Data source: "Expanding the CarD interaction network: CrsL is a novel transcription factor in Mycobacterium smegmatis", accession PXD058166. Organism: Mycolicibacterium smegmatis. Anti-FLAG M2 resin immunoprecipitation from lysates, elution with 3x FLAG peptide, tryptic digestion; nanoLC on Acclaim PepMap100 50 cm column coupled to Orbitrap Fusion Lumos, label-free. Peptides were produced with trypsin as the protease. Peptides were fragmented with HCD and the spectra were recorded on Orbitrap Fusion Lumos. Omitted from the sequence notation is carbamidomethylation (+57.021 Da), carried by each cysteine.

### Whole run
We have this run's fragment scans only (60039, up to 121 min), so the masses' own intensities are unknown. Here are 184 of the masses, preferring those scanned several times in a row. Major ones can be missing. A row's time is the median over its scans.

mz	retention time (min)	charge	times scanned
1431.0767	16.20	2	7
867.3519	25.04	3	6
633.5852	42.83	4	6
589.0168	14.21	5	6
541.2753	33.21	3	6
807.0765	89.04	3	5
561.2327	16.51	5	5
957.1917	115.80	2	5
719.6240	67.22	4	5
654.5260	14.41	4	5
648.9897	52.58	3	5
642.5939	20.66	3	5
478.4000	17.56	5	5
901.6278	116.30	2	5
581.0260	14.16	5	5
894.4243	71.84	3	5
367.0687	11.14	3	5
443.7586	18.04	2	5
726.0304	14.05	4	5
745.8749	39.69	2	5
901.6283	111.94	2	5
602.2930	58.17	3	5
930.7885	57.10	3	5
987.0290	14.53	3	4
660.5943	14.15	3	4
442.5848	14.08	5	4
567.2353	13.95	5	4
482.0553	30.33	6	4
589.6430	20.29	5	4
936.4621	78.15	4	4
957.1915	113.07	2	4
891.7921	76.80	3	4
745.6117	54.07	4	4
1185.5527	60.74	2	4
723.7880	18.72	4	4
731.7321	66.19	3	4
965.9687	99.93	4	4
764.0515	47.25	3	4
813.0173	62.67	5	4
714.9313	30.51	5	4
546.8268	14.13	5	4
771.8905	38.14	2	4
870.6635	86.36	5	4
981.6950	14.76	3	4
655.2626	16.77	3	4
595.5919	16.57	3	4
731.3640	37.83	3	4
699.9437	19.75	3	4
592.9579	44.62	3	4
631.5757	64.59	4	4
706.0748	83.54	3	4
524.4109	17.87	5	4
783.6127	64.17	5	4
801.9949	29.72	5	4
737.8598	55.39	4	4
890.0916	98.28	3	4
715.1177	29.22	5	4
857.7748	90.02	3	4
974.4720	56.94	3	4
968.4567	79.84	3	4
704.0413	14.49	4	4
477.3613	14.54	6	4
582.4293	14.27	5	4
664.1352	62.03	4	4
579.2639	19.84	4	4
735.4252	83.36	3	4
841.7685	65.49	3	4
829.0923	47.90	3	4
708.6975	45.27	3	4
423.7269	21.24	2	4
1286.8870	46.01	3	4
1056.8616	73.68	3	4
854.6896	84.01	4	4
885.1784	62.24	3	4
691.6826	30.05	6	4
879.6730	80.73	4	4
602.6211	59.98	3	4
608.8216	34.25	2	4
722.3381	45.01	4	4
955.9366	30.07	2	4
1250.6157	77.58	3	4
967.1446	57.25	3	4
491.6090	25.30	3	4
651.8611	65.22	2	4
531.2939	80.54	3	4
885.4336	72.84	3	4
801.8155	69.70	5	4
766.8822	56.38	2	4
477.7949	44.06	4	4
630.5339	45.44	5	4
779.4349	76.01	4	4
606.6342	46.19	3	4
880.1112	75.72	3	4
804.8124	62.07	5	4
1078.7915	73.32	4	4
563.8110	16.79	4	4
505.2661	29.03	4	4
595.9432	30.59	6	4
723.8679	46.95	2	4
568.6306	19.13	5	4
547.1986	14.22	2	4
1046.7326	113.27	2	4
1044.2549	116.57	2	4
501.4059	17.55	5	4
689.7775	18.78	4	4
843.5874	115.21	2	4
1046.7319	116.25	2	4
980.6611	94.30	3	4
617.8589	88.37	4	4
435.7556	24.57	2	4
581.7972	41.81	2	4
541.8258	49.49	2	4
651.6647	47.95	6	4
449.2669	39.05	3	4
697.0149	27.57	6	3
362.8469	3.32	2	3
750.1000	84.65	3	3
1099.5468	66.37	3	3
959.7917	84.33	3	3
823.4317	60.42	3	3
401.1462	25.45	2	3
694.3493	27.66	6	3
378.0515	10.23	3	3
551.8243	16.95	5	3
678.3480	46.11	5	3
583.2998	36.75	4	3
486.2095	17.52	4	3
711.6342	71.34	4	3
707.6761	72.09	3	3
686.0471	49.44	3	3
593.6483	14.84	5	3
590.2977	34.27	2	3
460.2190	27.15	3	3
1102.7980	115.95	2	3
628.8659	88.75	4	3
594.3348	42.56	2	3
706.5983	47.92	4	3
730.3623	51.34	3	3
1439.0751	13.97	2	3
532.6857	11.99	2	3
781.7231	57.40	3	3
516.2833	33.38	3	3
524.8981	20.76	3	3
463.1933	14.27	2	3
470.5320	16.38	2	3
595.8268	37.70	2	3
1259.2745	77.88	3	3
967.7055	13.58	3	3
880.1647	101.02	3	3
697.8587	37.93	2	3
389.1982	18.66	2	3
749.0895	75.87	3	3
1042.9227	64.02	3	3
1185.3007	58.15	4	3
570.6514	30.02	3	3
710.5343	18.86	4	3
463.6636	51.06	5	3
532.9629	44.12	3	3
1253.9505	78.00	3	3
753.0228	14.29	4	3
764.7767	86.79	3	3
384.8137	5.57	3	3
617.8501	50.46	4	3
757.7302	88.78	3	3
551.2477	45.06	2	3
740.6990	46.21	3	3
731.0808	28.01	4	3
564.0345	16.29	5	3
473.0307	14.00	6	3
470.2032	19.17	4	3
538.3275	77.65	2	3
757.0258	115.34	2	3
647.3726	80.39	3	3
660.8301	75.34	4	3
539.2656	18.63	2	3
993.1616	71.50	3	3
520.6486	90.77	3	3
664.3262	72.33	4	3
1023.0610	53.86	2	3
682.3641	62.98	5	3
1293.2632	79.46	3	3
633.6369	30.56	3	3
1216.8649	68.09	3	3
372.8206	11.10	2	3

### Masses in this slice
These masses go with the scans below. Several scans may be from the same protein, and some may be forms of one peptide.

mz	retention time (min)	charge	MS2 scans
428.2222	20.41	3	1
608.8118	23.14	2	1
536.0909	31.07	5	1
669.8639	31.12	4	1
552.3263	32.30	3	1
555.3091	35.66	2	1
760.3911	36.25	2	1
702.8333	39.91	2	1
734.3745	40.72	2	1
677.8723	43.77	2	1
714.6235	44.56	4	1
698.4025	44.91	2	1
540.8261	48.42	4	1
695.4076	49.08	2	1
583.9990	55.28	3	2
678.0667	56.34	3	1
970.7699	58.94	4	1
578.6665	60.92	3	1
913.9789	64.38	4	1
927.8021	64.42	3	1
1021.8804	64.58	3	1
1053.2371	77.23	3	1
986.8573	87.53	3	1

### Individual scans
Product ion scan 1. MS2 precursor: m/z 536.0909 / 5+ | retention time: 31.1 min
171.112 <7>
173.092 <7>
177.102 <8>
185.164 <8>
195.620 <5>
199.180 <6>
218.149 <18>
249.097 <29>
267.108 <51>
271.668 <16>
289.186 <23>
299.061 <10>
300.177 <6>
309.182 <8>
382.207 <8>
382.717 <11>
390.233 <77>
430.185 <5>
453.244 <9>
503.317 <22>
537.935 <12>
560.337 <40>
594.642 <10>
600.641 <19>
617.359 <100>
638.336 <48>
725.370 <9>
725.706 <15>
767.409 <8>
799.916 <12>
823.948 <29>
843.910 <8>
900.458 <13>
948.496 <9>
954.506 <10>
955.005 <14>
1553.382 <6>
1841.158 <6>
Putative peptide: [Acetyl]-SHPGATASDRHKVVIIGSGFGGLTAAK
Probability correct: 90%
Alternatives: none
Protein: NADH:ubiquinone reductase (non-electrogenic) (ndh, A0QYD6)
Labelled peaks:
171.112 <7> "int IG"
173.092 <7> "int AT"
177.102 <8> "?"
185.164 <8> "?"
195.620 <5> "y4++"
199.180 <6> "?"
218.149 <18> "y2+"
249.097 <29> "b2-H2O+"
267.108 <51> "b2+"
271.668 <16> "y6-H2O++"
289.186 <23> "y3+"
299.061 <10> "?"
300.177 <6> "y7-H2O++"
309.182 <8> "y7++"
382.207 <8> "?"
382.717 <11> "y8++"
390.233 <77> "y4+"
430.185 <5> "?"
453.244 <9> "?"
503.317 <22> "y5+"
537.935 <12> "?"
560.337 <40> "y6+"
594.642 <10> "?"
600.641 <19> "?"
617.359 <100> "y7+"
638.336 <48> "b19+++"
725.370 <9> "b22+++"
725.706 <15> "b22+++ M+1"
767.409 <8> "?"
799.916 <12> "b15++"
823.948 <29> "?"
843.910 <8> "?"
900.458 <13> "?"
948.496 <9> "?"
954.506 <10> "?"
955.005 <14> "?"
1553.382 <6> "?"
1841.158 <6> "?"

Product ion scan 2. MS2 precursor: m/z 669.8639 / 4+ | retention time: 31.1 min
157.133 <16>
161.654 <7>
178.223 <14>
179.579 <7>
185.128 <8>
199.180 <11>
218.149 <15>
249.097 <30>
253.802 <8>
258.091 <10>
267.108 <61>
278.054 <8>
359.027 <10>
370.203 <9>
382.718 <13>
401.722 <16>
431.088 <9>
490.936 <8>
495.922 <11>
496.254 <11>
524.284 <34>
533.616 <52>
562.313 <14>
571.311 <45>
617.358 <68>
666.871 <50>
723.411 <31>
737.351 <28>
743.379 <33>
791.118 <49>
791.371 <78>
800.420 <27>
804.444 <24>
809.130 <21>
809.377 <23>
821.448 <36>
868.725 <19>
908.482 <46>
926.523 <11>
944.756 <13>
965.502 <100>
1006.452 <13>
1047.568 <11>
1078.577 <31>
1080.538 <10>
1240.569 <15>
The same neutral mass as scan 1, in a different charge state and at about the same time. Recurring here: scan 1's b2+, y2+, y7+ and y8++.
Putative peptide: [Acetyl]-SHPGATASDRHKVVIIGSGFGGLTAAK
Probability correct: 90%
Alternatives: none
Protein: NADH:ubiquinone reductase (non-electrogenic) (ndh, A0QYD6)
Labelled peaks:
157.133 <16> "?"
161.654 <7> "?"
178.223 <14> "?"
179.579 <7> "?"
185.128 <8> "?"
199.180 <11> "?"
218.149 <15> "y2+"
249.097 <30> "b2-H2O+"
253.802 <8> "?"
258.091 <10> "?"
267.108 <61> "b2+"
278.054 <8> "?"
359.027 <10> "?"
370.203 <9> "?"
382.718 <13> "y8++"
401.722 <16> "?"
431.088 <9> "?"
490.936 <8> "?"
495.922 <11> "b14+++"
496.254 <11> "b14+++ M+1"
524.284 <34> "?"
533.616 <52> "b15+++"
562.313 <14> "?"
571.311 <45> "b16+++"
617.358 <68> "y7+"
666.871 <50> "?"
723.411 <31> "?"
737.351 <28> "?"
743.379 <33> "b14++"
791.118 <49> "?"
791.371 <78> "?"
800.420 <27> "?"
804.444 <24> "?"
809.130 <21> "?"
809.377 <23> "?"
821.448 <36> "y9+"
868.725 <19> "?"
908.482 <46> "y10+"
926.523 <11> "?"
944.756 <13> "?"
965.502 <100> "y11+"
1006.452 <13> "?"
1047.568 <11> "?"
1078.577 <31> "y12+"
1080.538 <10> "?"
1240.569 <15> "?"

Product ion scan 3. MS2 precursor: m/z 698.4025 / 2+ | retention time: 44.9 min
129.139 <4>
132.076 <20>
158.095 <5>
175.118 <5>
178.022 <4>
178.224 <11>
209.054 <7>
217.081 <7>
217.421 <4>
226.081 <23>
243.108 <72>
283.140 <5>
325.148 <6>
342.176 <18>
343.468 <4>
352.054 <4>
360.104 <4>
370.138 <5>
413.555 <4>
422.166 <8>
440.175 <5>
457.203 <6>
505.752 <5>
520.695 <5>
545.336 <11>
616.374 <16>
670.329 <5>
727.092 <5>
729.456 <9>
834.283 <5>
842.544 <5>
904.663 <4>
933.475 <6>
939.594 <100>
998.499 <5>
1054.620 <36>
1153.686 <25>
Putative peptide: NQVDPIIAGTLVR
Probability correct: 99%
Alternatives: none
Protein: Transmembrane phospholipid biosynthesis bifunctional enzyme plsC: L-3-phosphoserine phosphatase + 1-acyl-sn-glycerol-3-phosphate acyltransferase (MSMEI_4587, I7GDY7)
Labelled peaks:
129.139 <4> "?"
132.076 <20> "?"
158.095 <5> "?"
175.118 <5> "y1+"
178.022 <4> "?"
178.224 <11> "?"
209.054 <7> "?"
217.081 <7> "?"
217.421 <4> "?"
226.081 <23> "b2-NH3+"
243.108 <72> "b2+"
283.140 <5> "?"
325.148 <6> "b3-NH3+"
342.176 <18> "b3+"
343.468 <4> "?"
352.054 <4> "?"
360.104 <4> "?"
370.138 <5> "?"
413.555 <4> "?"
422.166 <8> "?"
440.175 <5> "b4-NH3+"
457.203 <6> "b4+"
505.752 <5> "?"
520.695 <5> "?"
545.336 <11> "y5+"
616.374 <16> "y6+"
670.329 <5> "?"
727.092 <5> "?"
729.456 <9> "y7+"
834.283 <5> "?"
842.544 <5> "y8+"
904.663 <4> "?"
933.475 <6> "?"
939.594 <100> "y9+"
998.499 <5> "?"
1054.620 <36> "y10+"
1153.686 <25> "y11+"

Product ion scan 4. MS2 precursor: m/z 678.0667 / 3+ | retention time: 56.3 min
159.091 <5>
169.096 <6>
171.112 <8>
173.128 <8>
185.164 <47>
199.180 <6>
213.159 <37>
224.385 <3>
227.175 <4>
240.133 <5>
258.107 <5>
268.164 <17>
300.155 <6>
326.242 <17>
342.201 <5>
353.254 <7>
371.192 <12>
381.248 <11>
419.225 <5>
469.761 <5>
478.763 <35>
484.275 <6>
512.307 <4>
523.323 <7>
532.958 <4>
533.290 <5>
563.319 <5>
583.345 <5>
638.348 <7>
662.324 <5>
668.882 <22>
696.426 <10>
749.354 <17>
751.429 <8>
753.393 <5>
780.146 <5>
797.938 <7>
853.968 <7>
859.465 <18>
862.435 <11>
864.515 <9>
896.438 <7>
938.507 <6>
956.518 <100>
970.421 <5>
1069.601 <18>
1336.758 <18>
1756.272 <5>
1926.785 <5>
Putative peptide: VILLDAAPAVLPPMGEKLGK
Probability correct: 90%
Alternatives: none
Protein: NADH:ubiquinone reductase (non-electrogenic) (ndh, A0QYD6)
Labelled peaks:
159.091 <5> "?"
169.096 <6> "int AP"
171.112 <8> "int AV"
173.128 <8> "?"
185.164 <47> "a2+"
199.180 <6> "int IL-CO"
213.159 <37> "b2+"
224.385 <3> "?"
227.175 <4> "int IL"
240.133 <5> "int AAP"
258.107 <5> "int DAA"
268.164 <17> "int PAV"
300.155 <6> "int LDA"
326.242 <17> "b3+"
342.201 <5> "int LLD"
353.254 <7> "?"
371.192 <12> "int LDAA"
381.248 <11> "int PAVL"
419.225 <5> "?"
469.761 <5> "y9-H2O++"
478.763 <35> "y9++"
484.275 <6> "?"
512.307 <4> "?"
523.323 <7> "?"
532.958 <4> "?"
533.290 <5> "?"
563.319 <5> "?"
583.345 <5> "?"
638.348 <7> "?"
662.324 <5> "?"
668.882 <22> "y13++"
696.426 <10> "b7+"
749.354 <17> "?"
751.429 <8> "?"
753.393 <5> "?"
780.146 <5> "?"
797.938 <7> "?"
853.968 <7> "y17++"
859.465 <18> "y8+"
862.435 <11> "?"
864.515 <9> "b9+"
896.438 <7> "?"
938.507 <6> "y9-H2O+"
956.518 <100> "y9+"
970.421 <5> "?"
1069.601 <18> "y10+"
1336.758 <18> "y13+"
1756.272 <5> "?"
1926.785 <5> "?"

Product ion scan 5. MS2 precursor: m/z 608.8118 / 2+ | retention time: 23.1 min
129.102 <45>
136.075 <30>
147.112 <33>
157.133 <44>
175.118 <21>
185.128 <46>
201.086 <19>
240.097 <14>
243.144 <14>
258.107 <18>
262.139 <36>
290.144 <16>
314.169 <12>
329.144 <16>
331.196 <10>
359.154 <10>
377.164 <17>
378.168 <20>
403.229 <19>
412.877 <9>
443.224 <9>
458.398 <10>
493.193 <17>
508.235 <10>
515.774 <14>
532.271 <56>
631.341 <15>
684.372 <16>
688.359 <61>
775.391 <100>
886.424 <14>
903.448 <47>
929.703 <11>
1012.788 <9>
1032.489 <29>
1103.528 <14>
Putative peptide: LAEQSGVELDR
Probability correct: 99%
Alternatives: none
Protein: NADH:ubiquinone reductase (non-electrogenic) (ndh, A0QYD6)
Labelled peaks:
129.102 <45> "?"
136.075 <30> "?"
147.112 <33> "?"
157.133 <44> "a2+"
175.118 <21> "y1+"
185.128 <46> "b2+"
201.086 <19> "int AE"
240.097 <14> "int EQ-H2O"
243.144 <14> "?"
258.107 <18> "int EQ"
262.139 <36> "?"
290.144 <16> "y2+"
314.169 <12> "b3+"
329.144 <16> "int AEQ"
331.196 <10> "?"
359.154 <10> "?"
377.164 <17> "?"
378.168 <20> "?"
403.229 <19> "y3+"
412.877 <9> "?"
443.224 <9> "y8-H2O++"
458.398 <10> "?"
493.193 <17> "?"
508.235 <10> "y9-NH3++"
515.774 <14> "?"
532.271 <56> "y4+"
631.341 <15> "y5+"
684.372 <16> "?"
688.359 <61> "y6+"
775.391 <100> "y7+"
886.424 <14> "y8-NH3+"
903.448 <47> "y8+"
929.703 <11> "?"
1012.788 <9> "?"
1032.489 <29> "y9+"
1103.528 <14> "y10+"

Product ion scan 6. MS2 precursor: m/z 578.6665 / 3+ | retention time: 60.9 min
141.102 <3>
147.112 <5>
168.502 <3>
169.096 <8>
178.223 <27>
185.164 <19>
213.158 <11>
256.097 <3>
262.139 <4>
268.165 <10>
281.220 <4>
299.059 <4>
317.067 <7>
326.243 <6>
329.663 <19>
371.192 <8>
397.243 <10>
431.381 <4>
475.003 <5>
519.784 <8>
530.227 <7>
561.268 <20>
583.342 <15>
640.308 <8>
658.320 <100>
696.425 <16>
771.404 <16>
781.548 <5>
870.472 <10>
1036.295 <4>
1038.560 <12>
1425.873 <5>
Compared with scan 4, this peptide measures about 298.20 Da lighter. The peaks in common include that scan's b2+, b3+ and b7+. Moved by the same mass, divided by the ion's charge: that scan's y8+ to 561.268 (y5+ here), y9+ to 658.320 (y6+ here), y9++ to 329.663 (y6++ here), y10+ to 771.404 (y7+ here), y13+ to 1038.560 (y10+ here).
Putative peptide: VILLDAAPAVLPPMGEK
Probability correct: 99%
Alternatives: none
Protein: NADH:ubiquinone reductase (non-electrogenic) (ndh, A0QYD6)
Labelled peaks:
141.102 <3> "int AP-CO"
147.112 <5> "y1+"
168.502 <3> "?"
169.096 <8> "int AP"
178.223 <27> "?"
185.164 <19> "a2+"
213.158 <11> "b2+"
256.097 <3> "?"
262.139 <4> "?"
268.165 <10> "int PAV"
281.220 <4> "?"
299.059 <4> "?"
317.067 <7> "?"
326.243 <6> "b3+"
329.663 <19> "y6++"
371.192 <8> "int LDAA"
397.243 <10> "?"
431.381 <4> "?"
475.003 <5> "?"
519.784 <8> "y10++"
530.227 <7> "?"
561.268 <20> "y5+"
583.342 <15> "?"
640.308 <8> "y6-H2O+"
658.320 <100> "y6+"
696.425 <16> "b7+"
771.404 <16> "y7+"
781.548 <5> "?"
870.472 <10> "y8+"
1036.295 <4> "?"
1038.560 <12> "y10+"
1425.873 <5> "?"

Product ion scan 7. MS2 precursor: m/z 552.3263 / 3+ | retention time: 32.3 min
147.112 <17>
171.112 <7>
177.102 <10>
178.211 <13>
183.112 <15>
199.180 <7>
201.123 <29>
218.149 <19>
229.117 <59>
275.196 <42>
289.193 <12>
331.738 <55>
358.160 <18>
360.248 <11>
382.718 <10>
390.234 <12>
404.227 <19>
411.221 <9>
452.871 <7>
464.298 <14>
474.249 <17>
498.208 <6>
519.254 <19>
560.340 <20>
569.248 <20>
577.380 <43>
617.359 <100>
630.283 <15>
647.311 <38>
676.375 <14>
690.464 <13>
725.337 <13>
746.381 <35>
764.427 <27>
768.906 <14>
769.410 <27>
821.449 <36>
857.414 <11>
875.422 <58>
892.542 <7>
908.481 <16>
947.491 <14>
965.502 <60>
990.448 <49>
Against scan 1, the neutral mass is about 1021.46 Da lighter. Recurring here: scan 1's y2+, y4+, y6+, y7+ and y8++. Shifted by that mass, divided by the ion's charge: that scan's b15++ to 289.193 (b5++ here).
Putative peptide: HKVVIIGSGFGGLTAAK
Probability correct: 99%
Alternatives: none
Protein: NADH:ubiquinone reductase (non-electrogenic) (ndh, A0QYD6)
Labelled peaks:
147.112 <17> "y1+"
171.112 <7> "int IG"
177.102 <10> "?"
178.211 <13> "?"
183.112 <15> "?"
199.180 <7> "?"
201.123 <29> "y2-NH3+"
218.149 <19> "y2+"
229.117 <59> "?"
275.196 <42> "?"
289.193 <12> "b5++"
331.738 <55> "?"
358.160 <18> "?"
360.248 <11> "?"
382.718 <10> "y8++"
390.234 <12> "y4+"
404.227 <19> "?"
411.221 <9> "?"
452.871 <7> "?"
464.298 <14> "b4+"
474.249 <17> "y11-H2O++"
498.208 <6> "?"
519.254 <19> "?"
560.340 <20> "y6+"
569.248 <20> "?"
577.380 <43> "b5+"
617.359 <100> "y7+"
630.283 <15> "?"
647.311 <38> "?"
676.375 <14> "?"
690.464 <13> "b6+"
725.337 <13> "?"
746.381 <35> "?"
764.427 <27> "y8+"
768.906 <14> "?"
769.410 <27> "?"
821.449 <36> "y9+"
857.414 <11> "?"
875.422 <58> "?"
892.542 <7> "?"
908.481 <16> "y10+"
947.491 <14> "y11-H2O+"
965.502 <60> "y11+"
990.448 <49> "?"
Probably co-isolated: LDEVQDWAK, 2+, precursor 552.27. Ions: b2+ (229.117); b3+ (358.160); y3+ (404.227); y4+ (519.254); y5+ (647.311); y6+ (746.381); y7+ (875.422); y8+ (990.448)

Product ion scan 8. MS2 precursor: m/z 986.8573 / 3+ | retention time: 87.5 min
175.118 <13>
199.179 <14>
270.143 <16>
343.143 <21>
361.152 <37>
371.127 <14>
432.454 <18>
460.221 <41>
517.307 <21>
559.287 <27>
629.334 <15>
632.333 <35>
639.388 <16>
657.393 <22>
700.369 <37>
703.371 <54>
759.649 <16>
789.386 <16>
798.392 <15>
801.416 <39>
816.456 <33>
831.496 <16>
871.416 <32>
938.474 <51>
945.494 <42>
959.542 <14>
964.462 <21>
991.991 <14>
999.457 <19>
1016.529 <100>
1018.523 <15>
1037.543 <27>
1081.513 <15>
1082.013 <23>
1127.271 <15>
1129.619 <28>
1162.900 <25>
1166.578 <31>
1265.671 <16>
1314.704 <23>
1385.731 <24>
Putative peptide: LLTFTVVGAGPTGVEMAGQIAELADQTLR
Probability correct: 90%
Alternatives: none
Protein: NADH:ubiquinone reductase (non-electrogenic) (ndh, A0QYD6)
Labelled peaks:
175.118 <13> "y1+"
199.179 <14> "a2+"
270.143 <16> "?"
343.143 <21> "?"
361.152 <37> "?"
371.127 <14> "?"
432.454 <18> "?"
460.221 <41> "?"
517.307 <21> "y4+"
559.287 <27> "?"
629.334 <15> "y11++"
632.333 <35> "y5+"
639.388 <16> "?"
657.393 <22> "b6-H2O+"
700.369 <37> "?"
703.371 <54> "y6+"
759.649 <16> "?"
789.386 <16> "?"
798.392 <15> "?"
801.416 <39> "?"
816.456 <33> "y7+"
831.496 <16> "b8+"
871.416 <32> "?"
938.474 <51> "?"
945.494 <42> "y8+"
959.542 <14> "b10+"
964.462 <21> "?"
991.991 <14> "y19-NH3++"
999.457 <19> "?"
1016.529 <100> "y9+"
1018.523 <15> "?"
1037.543 <27> "?"
1081.513 <15> "?"
1082.013 <23> "?"
1127.271 <15> "?"
1129.619 <28> "y10+"
1162.900 <25> "?"
1166.578 <31> "?"
1265.671 <16> "?"
1314.704 <23> "y12+"
1385.731 <24> "y13+"
Probably co-isolated: VTCVVVDISKDDPEVQFSWFVDDVEVHTAQTQPR, 4+, precursor 987.23. Ions: b3+ (361.152); b4+ (460.221); b5+ (559.287); y6+ (700.369); y7+ (801.416); y8+ (938.474); y9+ (1037.543)

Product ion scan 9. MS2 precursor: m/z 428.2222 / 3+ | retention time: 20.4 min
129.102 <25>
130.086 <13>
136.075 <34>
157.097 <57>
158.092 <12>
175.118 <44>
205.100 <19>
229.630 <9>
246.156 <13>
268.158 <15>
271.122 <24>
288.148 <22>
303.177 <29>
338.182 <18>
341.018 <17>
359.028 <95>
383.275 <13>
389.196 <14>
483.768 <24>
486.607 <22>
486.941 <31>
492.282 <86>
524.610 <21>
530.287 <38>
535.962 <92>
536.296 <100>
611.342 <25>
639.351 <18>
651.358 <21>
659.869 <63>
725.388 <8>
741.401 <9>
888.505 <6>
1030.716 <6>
Putative peptide: no confident match

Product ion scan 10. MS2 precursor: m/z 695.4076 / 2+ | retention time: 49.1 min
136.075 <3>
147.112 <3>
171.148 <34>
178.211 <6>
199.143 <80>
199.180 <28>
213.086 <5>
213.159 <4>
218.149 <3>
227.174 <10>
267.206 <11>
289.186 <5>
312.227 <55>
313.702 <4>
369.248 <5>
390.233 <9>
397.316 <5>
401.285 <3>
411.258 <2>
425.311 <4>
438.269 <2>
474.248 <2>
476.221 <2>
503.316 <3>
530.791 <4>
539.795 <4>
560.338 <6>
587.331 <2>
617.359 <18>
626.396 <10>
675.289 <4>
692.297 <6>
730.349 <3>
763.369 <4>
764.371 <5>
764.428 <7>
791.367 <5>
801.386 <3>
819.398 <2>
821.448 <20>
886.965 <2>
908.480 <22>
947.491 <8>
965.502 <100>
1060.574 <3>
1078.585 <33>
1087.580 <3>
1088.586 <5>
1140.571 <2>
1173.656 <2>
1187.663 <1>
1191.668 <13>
Compared with scan 7, the neutral mass is about 265.16 Da lighter. Recurring here: that scan's y2+, y4+, y6+, y7+, y8+, y9+, y10+ and y11+. Moved by the same mass: that scan's b4+ to 199.143 (b2+ here), b5+ to 312.227 (b3+ here), b6+ to 425.311 (b4+ here).
Putative peptide: VVIIGSGFGGLTAAK
Probability correct: 99%
Alternatives: none
Protein: NADH:ubiquinone reductase (non-electrogenic) (ndh, A0QYD6)
Labelled peaks:
136.075 <3> "?"
147.112 <3> "y1+"
171.148 <34> "a2+"
178.211 <6> "?"
199.143 <80> "b2+"
199.180 <28> "int II-CO"
213.086 <5> "?"
213.159 <4> "int VI"
218.149 <3> "y2+"
227.174 <10> "int II"
267.206 <11> "?"
289.186 <5> "y3+"
312.227 <55> "b3+"
313.702 <4> "?"
369.248 <5> "?"
390.233 <9> "y4+"
397.316 <5> "a4+"
401.285 <3> "?"
411.258 <2> "?"
425.311 <4> "b4+"
438.269 <2> "?"
474.248 <2> "y11-H2O++"
476.221 <2> "?"
503.316 <3> "y5+"
530.791 <4> "y12-H2O++"
539.795 <4> "y12++"
560.338 <6> "y6+"
587.331 <2> "y13-H2O++"
617.359 <18> "y7+"
626.396 <10> "?"
675.289 <4> "?"
692.297 <6> "?"
730.349 <3> "?"
763.369 <4> "?"
764.371 <5> "?"
764.428 <7> "y8+"
791.367 <5> "?"
801.386 <3> "?"
819.398 <2> "?"
821.448 <20> "y9+"
886.965 <2> "?"
908.480 <22> "y10+"
947.491 <8> "y11-H2O+"
965.502 <100> "y11+"
1060.574 <3> "y12-H2O+"
1078.585 <33> "y12+"
1087.580 <3> "?"
1088.586 <5> "?"
1140.571 <2> "?"
1173.656 <2> "y13-H2O+"
1187.663 <1> "?"
1191.668 <13> "y13+"

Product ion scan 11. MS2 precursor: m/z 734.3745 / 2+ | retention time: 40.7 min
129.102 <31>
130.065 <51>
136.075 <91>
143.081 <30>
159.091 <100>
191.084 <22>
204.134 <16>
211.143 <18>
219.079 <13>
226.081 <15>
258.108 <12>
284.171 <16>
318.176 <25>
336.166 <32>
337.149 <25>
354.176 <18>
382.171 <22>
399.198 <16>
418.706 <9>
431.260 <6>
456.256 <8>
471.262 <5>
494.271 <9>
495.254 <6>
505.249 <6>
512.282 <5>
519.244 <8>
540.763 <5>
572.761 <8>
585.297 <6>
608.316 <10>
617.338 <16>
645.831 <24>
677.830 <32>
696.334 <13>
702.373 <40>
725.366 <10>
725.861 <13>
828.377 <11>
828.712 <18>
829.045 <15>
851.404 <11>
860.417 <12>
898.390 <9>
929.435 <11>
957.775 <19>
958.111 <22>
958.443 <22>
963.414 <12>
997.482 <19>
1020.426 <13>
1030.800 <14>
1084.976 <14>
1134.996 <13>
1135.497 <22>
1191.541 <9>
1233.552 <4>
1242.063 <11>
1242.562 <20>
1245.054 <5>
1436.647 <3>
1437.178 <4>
Putative peptide: LPIM[Oxidation]HQDWLNGK
Probability correct: 99%
Alternatives: none
Labelled peaks:
129.102 <31> "y1-H2O+"
130.065 <51> "?"
136.075 <91> "?"
143.081 <30> "?"
159.091 <100> "imm W"
191.084 <22> "?"
204.134 <16> "y2+"
211.143 <18> "b2+"
219.079 <13> "?"
226.081 <15> "?"
258.108 <12> "?"
284.171 <16> "?"
318.176 <25> "y3+"
336.166 <32> "?"
337.149 <25> "?"
354.176 <18> "?"
382.171 <22> "?"
399.198 <16> "?"
418.706 <9> "?"
431.260 <6> "y4+"
456.256 <8> "?"
471.262 <5> "b4+"
494.271 <9> "?"
495.254 <6> "?"
505.249 <6> "?"
512.282 <5> "?"
519.244 <8> "b8++"
540.763 <5> "y9-CH4SO++"
572.761 <8> "y9++"
585.297 <6> "?"
608.316 <10> "b5+"
617.338 <16> "y5+"
645.831 <24> "y11-CH4SO++"
677.830 <32> "y11++"
696.334 <13> "?"
702.373 <40> "prec-CH4SO++"
725.366 <10> "prec-H2O++"
725.861 <13> "prec-NH3++"
828.377 <11> "?"
828.712 <18> "?"
829.045 <15> "?"
851.404 <11> "b7+"
860.417 <12> "y7+"
898.390 <9> "?"
929.435 <11> "?"
957.775 <19> "?"
958.111 <22> "?"
958.443 <22> "?"
963.414 <12> "?"
997.482 <19> "y8+"
1020.426 <13> "?"
1030.800 <14> "?"
1084.976 <14> "?"
1134.996 <13> "?"
1135.497 <22> "?"
1191.541 <9> "?"
1233.552 <4> "?"
1242.063 <11> "?"
1242.562 <20> "?"
1245.054 <5> "?"
1436.647 <3> "?"
1437.178 <4> "?"

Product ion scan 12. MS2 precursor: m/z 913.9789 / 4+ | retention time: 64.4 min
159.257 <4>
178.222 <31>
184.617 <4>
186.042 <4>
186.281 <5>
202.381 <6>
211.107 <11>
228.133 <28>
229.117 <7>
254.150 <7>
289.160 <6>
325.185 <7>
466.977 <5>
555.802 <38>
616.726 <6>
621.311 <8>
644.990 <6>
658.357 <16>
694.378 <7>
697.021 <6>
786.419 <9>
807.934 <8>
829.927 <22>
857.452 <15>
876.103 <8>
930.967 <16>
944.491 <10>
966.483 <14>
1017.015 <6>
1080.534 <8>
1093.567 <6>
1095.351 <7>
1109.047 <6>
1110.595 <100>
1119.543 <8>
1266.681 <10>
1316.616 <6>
Putative peptide: VQPDLTLPGHPNVFVVGDMAAVEGVPGVAQGAIQGGR
Probability correct: 90%
Alternatives: none
Protein: NADH:ubiquinone reductase (non-electrogenic) (ndh, A0QYD6)
Labelled peaks:
159.257 <4> "?"
178.222 <31> "?"
184.617 <4> "?"
186.042 <4> "?"
186.281 <5> "?"
202.381 <6> "?"
211.107 <11> "b2-NH3+"
228.133 <28> "b2+"
229.117 <7> "int DL"
254.150 <7> "int GVP"
289.160 <6> "y3+"
325.185 <7> "b3+"
466.977 <5> "?"
555.802 <38> "y12++"
616.726 <6> "?"
621.311 <8> "?"
644.990 <6> "?"
658.357 <16> "y7+"
694.378 <7> "?"
697.021 <6> "?"
786.419 <9> "y8+"
807.934 <8> "b15++"
829.927 <22> "?"
857.452 <15> "y9+"
876.103 <8> "?"
930.967 <16> "?"
944.491 <10> "?"
966.483 <14> "?"
1017.015 <6> "?"
1080.534 <8> "?"
1093.567 <6> "y12-NH3+"
1095.351 <7> "?"
1109.047 <6> "?"
1110.595 <100> "y12+"
1119.543 <8> "?"
1266.681 <10> "y14+"
1316.616 <6> "?"

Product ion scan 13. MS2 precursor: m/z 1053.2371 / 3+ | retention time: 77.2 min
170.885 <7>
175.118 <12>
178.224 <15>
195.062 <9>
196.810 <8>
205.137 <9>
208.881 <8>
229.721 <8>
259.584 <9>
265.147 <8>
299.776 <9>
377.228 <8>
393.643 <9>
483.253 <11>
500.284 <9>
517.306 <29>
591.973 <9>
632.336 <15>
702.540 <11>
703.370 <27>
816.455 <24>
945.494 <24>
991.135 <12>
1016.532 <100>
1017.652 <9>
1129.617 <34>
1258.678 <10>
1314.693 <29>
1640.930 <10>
Against scan 8, the neutral mass is about 199.14 Da heavier. Shared peaks include scan 8's y4+, y5+, y6+, y7+, y8+, y9+, y10+ and y12+.
Putative peptide: AKLLTFTVVGAGPTGVEMAGQIAELADQTLR
Probability correct: 90%
Alternatives: none
Protein: NADH:ubiquinone reductase (non-electrogenic) (ndh, A0QYD6)
Labelled peaks:
170.885 <7> "?"
175.118 <12> "y1+"
178.224 <15> "?"
195.062 <9> "?"
196.810 <8> "?"
205.137 <9> "?"
208.881 <8> "?"
229.721 <8> "?"
259.584 <9> "?"
265.147 <8> "?"
299.776 <9> "?"
377.228 <8> "?"
393.643 <9> "?"
483.253 <11> "?"
500.284 <9> "y4-NH3+"
517.306 <29> "y4+"
591.973 <9> "?"
632.336 <15> "y5+"
702.540 <11> "?"
703.370 <27> "y6+"
816.455 <24> "y7+"
945.494 <24> "y8+"
991.135 <12> "?"
1016.532 <100> "y9+"
1017.652 <9> "?"
1129.617 <34> "y10+"
1258.678 <10> "?"
1314.693 <29> "y12+"
1640.930 <10> "?"

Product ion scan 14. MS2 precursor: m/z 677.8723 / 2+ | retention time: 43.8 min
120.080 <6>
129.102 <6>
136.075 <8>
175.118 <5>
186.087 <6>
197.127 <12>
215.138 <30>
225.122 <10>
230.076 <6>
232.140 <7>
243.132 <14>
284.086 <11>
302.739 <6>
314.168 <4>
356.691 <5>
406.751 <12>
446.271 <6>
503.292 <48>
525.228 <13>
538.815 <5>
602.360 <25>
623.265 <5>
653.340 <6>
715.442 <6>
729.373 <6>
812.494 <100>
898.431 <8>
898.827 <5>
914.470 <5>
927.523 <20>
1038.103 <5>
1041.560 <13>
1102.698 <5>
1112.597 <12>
Putative peptide: ELANDPLVGTLGR
Probability correct: 99%
Alternatives: none
Protein: Transmembrane phospholipid biosynthesis bifunctional enzyme plsC: L-3-phosphoserine phosphatase + 1-acyl-sn-glycerol-3-phosphate acyltransferase (MSMEI_4587, I7GDY7)
Labelled peaks:
120.080 <6> "?"
129.102 <6> "?"
136.075 <8> "?"
175.118 <5> "y1+"
186.087 <6> "int AN"
197.127 <12> "?"
215.138 <30> "a2+"
225.122 <10> "b2-H2O+"
230.076 <6> "int ND"
232.140 <7> "y2+"
243.132 <14> "b2+"
284.086 <11> "?"
302.739 <6> "?"
314.168 <4> "b3+"
356.691 <5> "?"
406.751 <12> "y8++"
446.271 <6> "y4+"
503.292 <48> "y5+"
525.228 <13> "b5-H2O+"
538.815 <5> "?"
602.360 <25> "y6+"
623.265 <5> "b6-NH3+"
653.340 <6> "?"
715.442 <6> "y7+"
729.373 <6> "?"
812.494 <100> "y8+"
898.431 <8> "?"
898.827 <5> "?"
914.470 <5> "?"
927.523 <20> "y9+"
1038.103 <5> "?"
1041.560 <13> "y10+"
1102.698 <5> "?"
1112.597 <12> "y11+"

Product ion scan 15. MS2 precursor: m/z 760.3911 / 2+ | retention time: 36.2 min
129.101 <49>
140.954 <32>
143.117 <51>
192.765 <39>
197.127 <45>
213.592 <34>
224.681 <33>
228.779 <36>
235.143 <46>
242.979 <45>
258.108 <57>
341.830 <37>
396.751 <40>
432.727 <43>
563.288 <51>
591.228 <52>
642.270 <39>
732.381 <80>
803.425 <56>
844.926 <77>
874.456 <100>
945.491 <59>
Putative peptide: AVQEFAAANGVDLSK
Probability correct: 90%
Alternatives: none
Protein: Transmembrane phospholipid biosynthesis bifunctional enzyme plsC: L-3-phosphoserine phosphatase + 1-acyl-sn-glycerol-3-phosphate acyltransferase (MSMEI_4587, I7GDY7)
Labelled peaks:
129.101 <49> "y1-H2O+"
140.954 <32> "?"
143.117 <51> "a2+"
192.765 <39> "?"
197.127 <45> "?"
213.592 <34> "?"
224.681 <33> "?"
228.779 <36> "?"
235.143 <46> "?"
242.979 <45> "?"
258.108 <57> "?"
341.830 <37> "?"
396.751 <40> "?"
432.727 <43> "?"
563.288 <51> "?"
591.228 <52> "?"
642.270 <39> "?"
732.381 <80> "y7+"
803.425 <56> "y8+"
844.926 <77> "?"
874.456 <100> "y9+"
945.491 <59> "y10+"

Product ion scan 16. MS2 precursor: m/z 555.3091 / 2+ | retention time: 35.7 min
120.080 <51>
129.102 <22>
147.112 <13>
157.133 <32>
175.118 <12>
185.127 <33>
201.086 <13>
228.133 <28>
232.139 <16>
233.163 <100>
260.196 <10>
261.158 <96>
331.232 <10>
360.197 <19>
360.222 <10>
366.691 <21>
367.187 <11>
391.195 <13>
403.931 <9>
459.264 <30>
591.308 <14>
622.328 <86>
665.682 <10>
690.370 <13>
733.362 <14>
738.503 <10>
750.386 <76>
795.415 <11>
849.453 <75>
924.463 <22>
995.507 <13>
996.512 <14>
Putative peptide: LFVQYVQGR
Probability correct: 99%
Alternatives: none
Protein: Transmembrane phospholipid biosynthesis bifunctional enzyme plsC: L-3-phosphoserine phosphatase + 1-acyl-sn-glycerol-3-phosphate acyltransferase (MSMEI_4587, I7GDY7)
Labelled peaks:
120.080 <51> "imm F"
129.102 <22> "?"
147.112 <13> "?"
157.133 <32> "?"
175.118 <12> "y1+"
185.127 <33> "?"
201.086 <13> "?"
228.133 <28> "int VQ"
232.139 <16> "y2+"
233.163 <100> "a2+"
260.196 <10> "?"
261.158 <96> "b2+"
331.232 <10> "?"
360.197 <19> "y3+"
360.222 <10> "b3+"
366.691 <21> "?"
367.187 <11> "?"
391.195 <13> "int VQY"
403.931 <9> "?"
459.264 <30> "y4+"
591.308 <14> "?"
622.328 <86> "y5+"
665.682 <10> "?"
690.370 <13> "?"
733.362 <14> "y6-NH3+"
738.503 <10> "?"
750.386 <76> "y6+"
795.415 <11> "?"
849.453 <75> "y7+"
924.463 <22> "?"
995.507 <13> "?"
996.512 <14> "y8+"

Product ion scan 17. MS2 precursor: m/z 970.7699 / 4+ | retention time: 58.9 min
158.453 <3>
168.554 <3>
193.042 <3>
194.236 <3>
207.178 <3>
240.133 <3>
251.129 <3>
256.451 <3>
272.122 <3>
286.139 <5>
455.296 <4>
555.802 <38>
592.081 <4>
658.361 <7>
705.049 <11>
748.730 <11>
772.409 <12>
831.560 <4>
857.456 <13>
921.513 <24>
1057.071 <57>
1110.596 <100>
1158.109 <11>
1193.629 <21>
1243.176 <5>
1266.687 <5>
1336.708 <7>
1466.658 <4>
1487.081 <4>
Relative to scan 12, this peptide measures about 227.16 Da heavier. The peaks in common include that scan's y7+, y9+, y12+, y12++ and y14+. Moved by the same mass, divided by the ion's charge: scan 12's b2+ to 455.296 (b4+ here), b15++ to 921.513 (b17++ here).
Putative peptide: VKVQPDLTLPGHPNVFVVGDMAAVEGVPGVAQGAIQGGR
Probability correct: 90%
Alternatives: none
Protein: NADH:ubiquinone reductase (non-electrogenic) (ndh, A0QYD6)
Labelled peaks:
158.453 <3> "?"
168.554 <3> "?"
193.042 <3> "?"
194.236 <3> "?"
207.178 <3> "?"
240.133 <3> "?"
251.129 <3> "?"
256.451 <3> "?"
272.122 <3> "int VGD"
286.139 <5> "int VEG"
455.296 <4> "b4+"
555.802 <38> "y12++"
592.081 <4> "?"
658.361 <7> "y7+"
705.049 <11> "b20+++"
748.730 <11> "b21+++"
772.409 <12> "b22+++"
831.560 <4> "?"
857.456 <13> "y9+"
921.513 <24> "b17++"
1057.071 <57> "b20++"
1110.596 <100> "y12+"
1158.109 <11> "b22++"
1193.629 <21> "b23++"
1243.176 <5> "?"
1266.687 <5> "y14+"
1336.708 <7> "?"
1466.658 <4> "?"
1487.081 <4> "?"

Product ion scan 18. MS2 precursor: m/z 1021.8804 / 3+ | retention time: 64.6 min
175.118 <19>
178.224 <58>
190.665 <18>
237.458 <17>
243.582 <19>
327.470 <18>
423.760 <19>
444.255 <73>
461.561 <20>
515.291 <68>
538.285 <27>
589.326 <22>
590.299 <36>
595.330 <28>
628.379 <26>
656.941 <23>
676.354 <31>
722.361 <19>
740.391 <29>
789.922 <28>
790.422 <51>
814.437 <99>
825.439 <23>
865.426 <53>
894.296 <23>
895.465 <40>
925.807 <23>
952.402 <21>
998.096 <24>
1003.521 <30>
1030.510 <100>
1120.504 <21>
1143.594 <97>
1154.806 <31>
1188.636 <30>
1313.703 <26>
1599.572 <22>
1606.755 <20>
Putative peptide: TTHHLFQPLLYQVATGIISEGEIAPATR
Probability correct: 99%
Alternatives: none
Protein: NADH:ubiquinone reductase (non-electrogenic) (ndh, A0QYD6)
Labelled peaks:
175.118 <19> "y1+"
178.224 <58> "?"
190.665 <18> "?"
237.458 <17> "?"
243.582 <19> "?"
327.470 <18> "?"
423.760 <19> "?"
444.255 <73> "y4+"
461.561 <20> "?"
515.291 <68> "y5+"
538.285 <27> "b9++"
589.326 <22> "?"
590.299 <36> "b5+"
595.330 <28> "?"
628.379 <26> "y6+"
656.941 <23> "?"
676.354 <31> "b11++"
722.361 <19> "?"
740.391 <29> "b12++"
789.922 <28> "b13++"
790.422 <51> "b13++ M+1"
814.437 <99> "y8+"
825.439 <23> "b14++"
865.426 <53> "b7+"
894.296 <23> "?"
895.465 <40> "b16-H2O++"
925.807 <23> "?"
952.402 <21> "?"
998.096 <24> "?"
1003.521 <30> "?"
1030.510 <100> "y10+"
1120.504 <21> "?"
1143.594 <97> "y11+"
1154.806 <31> "?"
1188.636 <30> "b10+"
1313.703 <26> "y13+"
1599.572 <22> "?"
1606.755 <20> "?"

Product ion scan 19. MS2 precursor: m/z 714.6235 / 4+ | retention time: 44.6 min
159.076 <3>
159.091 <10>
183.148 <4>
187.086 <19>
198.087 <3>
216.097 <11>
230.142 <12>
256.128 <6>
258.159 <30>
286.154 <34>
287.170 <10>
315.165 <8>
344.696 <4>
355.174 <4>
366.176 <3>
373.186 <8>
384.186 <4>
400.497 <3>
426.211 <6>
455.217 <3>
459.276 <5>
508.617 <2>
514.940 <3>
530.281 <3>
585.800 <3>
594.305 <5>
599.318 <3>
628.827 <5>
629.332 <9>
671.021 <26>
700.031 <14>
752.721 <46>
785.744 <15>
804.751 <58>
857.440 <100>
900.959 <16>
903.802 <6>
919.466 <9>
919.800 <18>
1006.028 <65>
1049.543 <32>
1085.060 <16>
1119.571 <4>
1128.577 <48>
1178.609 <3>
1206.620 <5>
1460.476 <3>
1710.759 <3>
Putative peptide: VWSAGVSASPLGKDLAEQSGVELDRAGR
Probability correct: 90%
Alternatives: none
Protein: NADH:ubiquinone reductase (non-electrogenic) (ndh, A0QYD6)
Labelled peaks:
159.076 <3> "int SA"
159.091 <10> "imm W"
183.148 <4> "?"
187.086 <19> "?"
198.087 <3> "int QS-H2O"
216.097 <11> "int QS"
230.142 <12> "y4++"
256.128 <6> "int ASP"
258.159 <30> "a2+"
286.154 <34> "b2+"
287.170 <10> "?"
315.165 <8> "int SAGV"
344.696 <4> "?"
355.174 <4> "b3-H2O+"
366.176 <3> "?"
373.186 <8> "b3+"
384.186 <4> "?"
400.497 <3> "?"
426.211 <6> "b4-H2O+"
455.217 <3> "?"
459.276 <5> "y4+"
508.617 <2> "?"
514.940 <3> "?"
530.281 <3> "y10++"
585.800 <3> "?"
594.305 <5> "y11++"
599.318 <3> "?"
628.827 <5> "?"
629.332 <9> "?"
671.021 <26> "y19+++"
700.031 <14> "y20+++"
752.721 <46> "y22+++"
785.744 <15> "y23+++"
804.751 <58> "y24+++"
857.440 <100> "y26+++"
900.959 <16> "y17++"
903.802 <6> "?"
919.466 <9> "y27+++"
919.800 <18> "y27+++ M+1"
1006.028 <65> "y19++"
1049.543 <32> "y20++"
1085.060 <16> "?"
1119.571 <4> "y22-H2O++"
1128.577 <48> "y22++"
1178.609 <3> "?"
1206.620 <5> "y24++"
1460.476 <3> "?"
1710.759 <3> "?"

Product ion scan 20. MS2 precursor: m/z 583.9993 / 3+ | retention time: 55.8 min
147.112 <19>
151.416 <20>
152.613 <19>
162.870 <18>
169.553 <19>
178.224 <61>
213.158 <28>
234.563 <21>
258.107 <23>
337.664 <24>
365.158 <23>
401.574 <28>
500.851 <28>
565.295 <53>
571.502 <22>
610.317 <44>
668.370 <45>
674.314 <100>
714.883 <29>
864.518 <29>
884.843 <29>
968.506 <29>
Against scan 6, the neutral mass is about 16.00 Da heavier. Shared peaks include that scan's b2+ and y1+. Shifted by that mass, divided by the ion's charge: scan 6's y6+ to 674.314, y6++ to 337.664.
Putative peptide: VILLDAAPAVLPPM[Oxidation]GEK
Probability correct: 90%
Alternatives: none
Protein: NADH:ubiquinone reductase (non-electrogenic) (ndh, A0QYD6)
Labelled peaks:
147.112 <19> "y1+"
151.416 <20> "?"
152.613 <19> "?"
162.870 <18> "?"
169.553 <19> "?"
178.224 <61> "?"
213.158 <28> "b2+"
234.563 <21> "?"
258.107 <23> "int DAA"
337.664 <24> "y6++"
365.158 <23> "?"
401.574 <28> "?"
500.851 <28> "?"
565.295 <53> "?"
571.502 <22> "?"
610.317 <44> "y6-CH4SO+"
668.370 <45> "?"
674.314 <100> "y6+"
714.883 <29> "?"
864.518 <29> "b9+"
884.843 <29> "?"
968.506 <29> "?"

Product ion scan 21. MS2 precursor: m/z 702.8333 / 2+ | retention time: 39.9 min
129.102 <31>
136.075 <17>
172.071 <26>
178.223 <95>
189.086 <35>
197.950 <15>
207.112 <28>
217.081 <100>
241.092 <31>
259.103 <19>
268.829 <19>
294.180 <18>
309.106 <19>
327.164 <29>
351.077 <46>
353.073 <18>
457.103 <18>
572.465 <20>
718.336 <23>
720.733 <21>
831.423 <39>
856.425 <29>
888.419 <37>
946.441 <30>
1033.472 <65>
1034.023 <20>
Putative peptide: GNSLSDLDELGER
Probability correct: 99%
Alternatives: none
Protein: Transmembrane phospholipid biosynthesis bifunctional enzyme plsC: L-3-phosphoserine phosphatase + 1-acyl-sn-glycerol-3-phosphate acyltransferase (MSMEI_4587, I7GDY7)
Labelled peaks:
129.102 <31> "?"
136.075 <17> "?"
172.071 <26> "b2+"
178.223 <95> "?"
189.086 <35> "?"
197.950 <15> "?"
207.112 <28> "?"
217.081 <100> "?"
241.092 <31> "b3-H2O+"
259.103 <19> "b3+"
268.829 <19> "?"
294.180 <18> "?"
309.106 <19> "?"
327.164 <29> "?"
351.077 <46> "?"
353.073 <18> "?"
457.103 <18> "?"
572.465 <20> "?"
718.336 <23> "y6+"
720.733 <21> "?"
831.423 <39> "y7+"
856.425 <29> "?"
888.419 <37> "?"
946.441 <30> "y8+"
1033.472 <65> "y9+"
1034.023 <20> "?"

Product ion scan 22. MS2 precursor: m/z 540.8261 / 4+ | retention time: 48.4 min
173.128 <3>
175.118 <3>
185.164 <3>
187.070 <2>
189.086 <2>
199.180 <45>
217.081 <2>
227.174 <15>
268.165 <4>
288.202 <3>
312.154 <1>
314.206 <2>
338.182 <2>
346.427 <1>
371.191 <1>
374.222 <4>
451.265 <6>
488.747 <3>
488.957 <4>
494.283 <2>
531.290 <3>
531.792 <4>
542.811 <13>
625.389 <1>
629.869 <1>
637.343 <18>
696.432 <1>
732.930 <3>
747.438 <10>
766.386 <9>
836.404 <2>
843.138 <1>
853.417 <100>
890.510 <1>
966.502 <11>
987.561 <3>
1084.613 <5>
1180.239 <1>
Relative to scan 4, the neutral mass is about 128.10 Da heavier. Shared peaks include scan 4's b7+. Moved by the same mass, divided by the ion's charge: scan 4's y8+ to 987.561 (y9+ here), y9+ to 1084.613 (y10+ here), y9++ to 542.811 (y10++ here), y13++ to 732.930 (y14++ here).
Putative peptide: VILLDAAPAVLPPMGEKLGKK
Probability correct: 90%
Alternatives: none
Protein: NADH:ubiquinone reductase (non-electrogenic) (ndh, A0QYD6)
Labelled peaks:
173.128 <3> "?"
175.118 <3> "?"
185.164 <3> "a2+"
187.070 <2> "?"
189.086 <2> "?"
199.180 <45> "?"
217.081 <2> "?"
227.174 <15> "?"
268.165 <4> "?"
288.202 <3> "?"
312.154 <1> "?"
314.206 <2> "?"
338.182 <2> "?"
346.427 <1> "?"
371.191 <1> "?"
374.222 <4> "?"
451.265 <6> "?"
488.747 <3> "?"
488.957 <4> "y14+++"
494.283 <2> "y9++"
531.290 <3> "?"
531.792 <4> "?"
542.811 <13> "y10++"
625.389 <1> "b6+"
629.869 <1> "?"
637.343 <18> "?"
696.432 <1> "b7+"
732.930 <3> "y14++"
747.438 <10> "?"
766.386 <9> "?"
836.404 <2> "?"
843.138 <1> "?"
853.417 <100> "?"
890.510 <1> "y8+"
966.502 <11> "?"
987.561 <3> "y9+"
1084.613 <5> "y10+"
1180.239 <1> "?"
Probably co-isolated: LLSEWYLR, 2+, precursor 540.30. Ions: y1+ (175.118); b2+ (227.174); y2+ (288.202); b3+ (314.206); y3+ (451.265); y4+ (637.343); y5+ (766.386); y6+ (853.417); y7+ (966.502)

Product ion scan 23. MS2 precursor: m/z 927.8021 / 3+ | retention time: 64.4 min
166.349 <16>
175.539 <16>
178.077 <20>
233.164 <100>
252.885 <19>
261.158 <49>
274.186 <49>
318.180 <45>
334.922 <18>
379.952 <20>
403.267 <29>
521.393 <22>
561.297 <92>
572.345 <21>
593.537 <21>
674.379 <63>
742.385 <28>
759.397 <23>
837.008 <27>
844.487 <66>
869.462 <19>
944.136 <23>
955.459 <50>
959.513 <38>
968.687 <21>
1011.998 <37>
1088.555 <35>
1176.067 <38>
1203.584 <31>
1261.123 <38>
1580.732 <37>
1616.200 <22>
Putative peptide: FLGIDNVLSNKFETDEDGLITGEVR
Probability correct: 99%
Alternatives: none
Protein: Transmembrane phospholipid biosynthesis bifunctional enzyme plsC: L-3-phosphoserine phosphatase + 1-acyl-sn-glycerol-3-phosphate acyltransferase (MSMEI_4587, I7GDY7)
Labelled peaks:
166.349 <16> "?"
175.539 <16> "?"
178.077 <20> "?"
233.164 <100> "a2+"
252.885 <19> "?"
261.158 <49> "b2+"
274.186 <49> "y2+"
318.180 <45> "b3+"
334.922 <18> "?"
379.952 <20> "?"
403.267 <29> "?"
521.393 <22> "?"
561.297 <92> "y5+"
572.345 <21> "?"
593.537 <21> "?"
674.379 <63> "y6+"
742.385 <28> "?"
759.397 <23> "b7+"
837.008 <27> "?"
844.487 <66> "y8+"
869.462 <19> "?"
944.136 <23> "?"
955.459 <50> "y17++"
959.513 <38> "b9+"
968.687 <21> "?"
1011.998 <37> "y18++"
1088.555 <35> "y10+"
1176.067 <38> "y21++"
1203.584 <31> "y11+"
1261.123 <38> "y23++"
1580.732 <37> "y14+"
1616.200 <22> "?"

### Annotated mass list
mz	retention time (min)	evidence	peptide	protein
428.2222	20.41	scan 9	no label	-
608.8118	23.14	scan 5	LAEQSGVELDR	ndh
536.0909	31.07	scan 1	[Acetyl]-SHPGATASDRHKVVIIGSGFGGLTAAK	ndh
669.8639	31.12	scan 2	[Acetyl]-SHPGATASDRHKVVIIGSGFGGLTAAK	ndh
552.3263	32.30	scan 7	HKVVIIGSGFGGLTAAK	ndh
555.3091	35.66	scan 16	LFVQYVQGR	Transmembrane phospholipid biosynthesis bifunctional enzyme plsC: L-3-phosphoserine phosphatase + 1-acyl-sn-glycerol-3-phosphate acyltransferase (I7GDY7)
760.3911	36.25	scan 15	AVQEFAAANGVDLSK	Transmembrane phospholipid biosynthesis bifunctional enzyme plsC: L-3-phosphoserine phosphatase + 1-acyl-sn-glycerol-3-phosphate acyltransferase (I7GDY7)
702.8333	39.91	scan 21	GNSLSDLDELGER	Transmembrane phospholipid biosynthesis bifunctional enzyme plsC: L-3-phosphoserine phosphatase + 1-acyl-sn-glycerol-3-phosphate acyltransferase (I7GDY7)
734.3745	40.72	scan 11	LPIM[Oxidation]HQDWLNGK	-
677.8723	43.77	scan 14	ELANDPLVGTLGR	Transmembrane phospholipid biosynthesis bifunctional enzyme plsC: L-3-phosphoserine phosphatase + 1-acyl-sn-glycerol-3-phosphate acyltransferase (I7GDY7)
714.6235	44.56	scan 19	VWSAGVSASPLGKDLAEQSGVELDRAGR	ndh
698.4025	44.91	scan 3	NQVDPIIAGTLVR	Transmembrane phospholipid biosynthesis bifunctional enzyme plsC: L-3-phosphoserine phosphatase + 1-acyl-sn-glycerol-3-phosphate acyltransferase (I7GDY7)
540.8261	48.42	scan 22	VILLDAAPAVLPPMGEKLGKK	ndh
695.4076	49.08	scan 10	VVIIGSGFGGLTAAK	ndh
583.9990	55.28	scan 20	VILLDAAPAVLPPM[Oxidation]GEK	ndh
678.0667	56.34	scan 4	VILLDAAPAVLPPMGEKLGK	ndh
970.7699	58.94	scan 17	VKVQPDLTLPGHPNVFVVGDMAAVEGVPGVAQGAIQGGR	ndh
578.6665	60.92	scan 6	VILLDAAPAVLPPMGEK	ndh
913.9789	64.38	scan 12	VQPDLTLPGHPNVFVVGDMAAVEGVPGVAQGAIQGGR	ndh
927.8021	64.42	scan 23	FLGIDNVLSNKFETDEDGLITGEVR	Transmembrane phospholipid biosynthesis bifunctional enzyme plsC: L-3-phosphoserine phosphatase + 1-acyl-sn-glycerol-3-phosphate acyltransferase (I7GDY7)
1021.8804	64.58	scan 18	TTHHLFQPLLYQVATGIISEGEIAPATR	ndh
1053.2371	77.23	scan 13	AKLLTFTVVGAGPTGVEMAGQIAELADQTLR	ndh
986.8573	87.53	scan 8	LLTFTVVGAGPTGVEMAGQIAELADQTLR	ndh

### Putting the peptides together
- Scans 1, 2, 4, 5, 6, 7, 8, 10, 12, 13, 17, 18, 19, 20 and 22: 13 peptides of NADH:ubiquinone reductase (non-electrogenic) (ndh, A0QYD6). These scans cover residues 2-28, 43-70, 165-195, 208-228 and 272-338 of its 457 residues.
- Scans 3, 14, 15, 16, 21 and 23: 6 peptides of Transmembrane phospholipid biosynthesis bifunctional enzyme plsC: L-3-phosphoserine phosphatase + 1-acyl-sn-glycerol-3-phosphate acyltransferase (MSMEI_4587, I7GDY7). These scans cover residues 93-114, 150-174, 186-200, 326-338 and 348-360 of its 518 residues.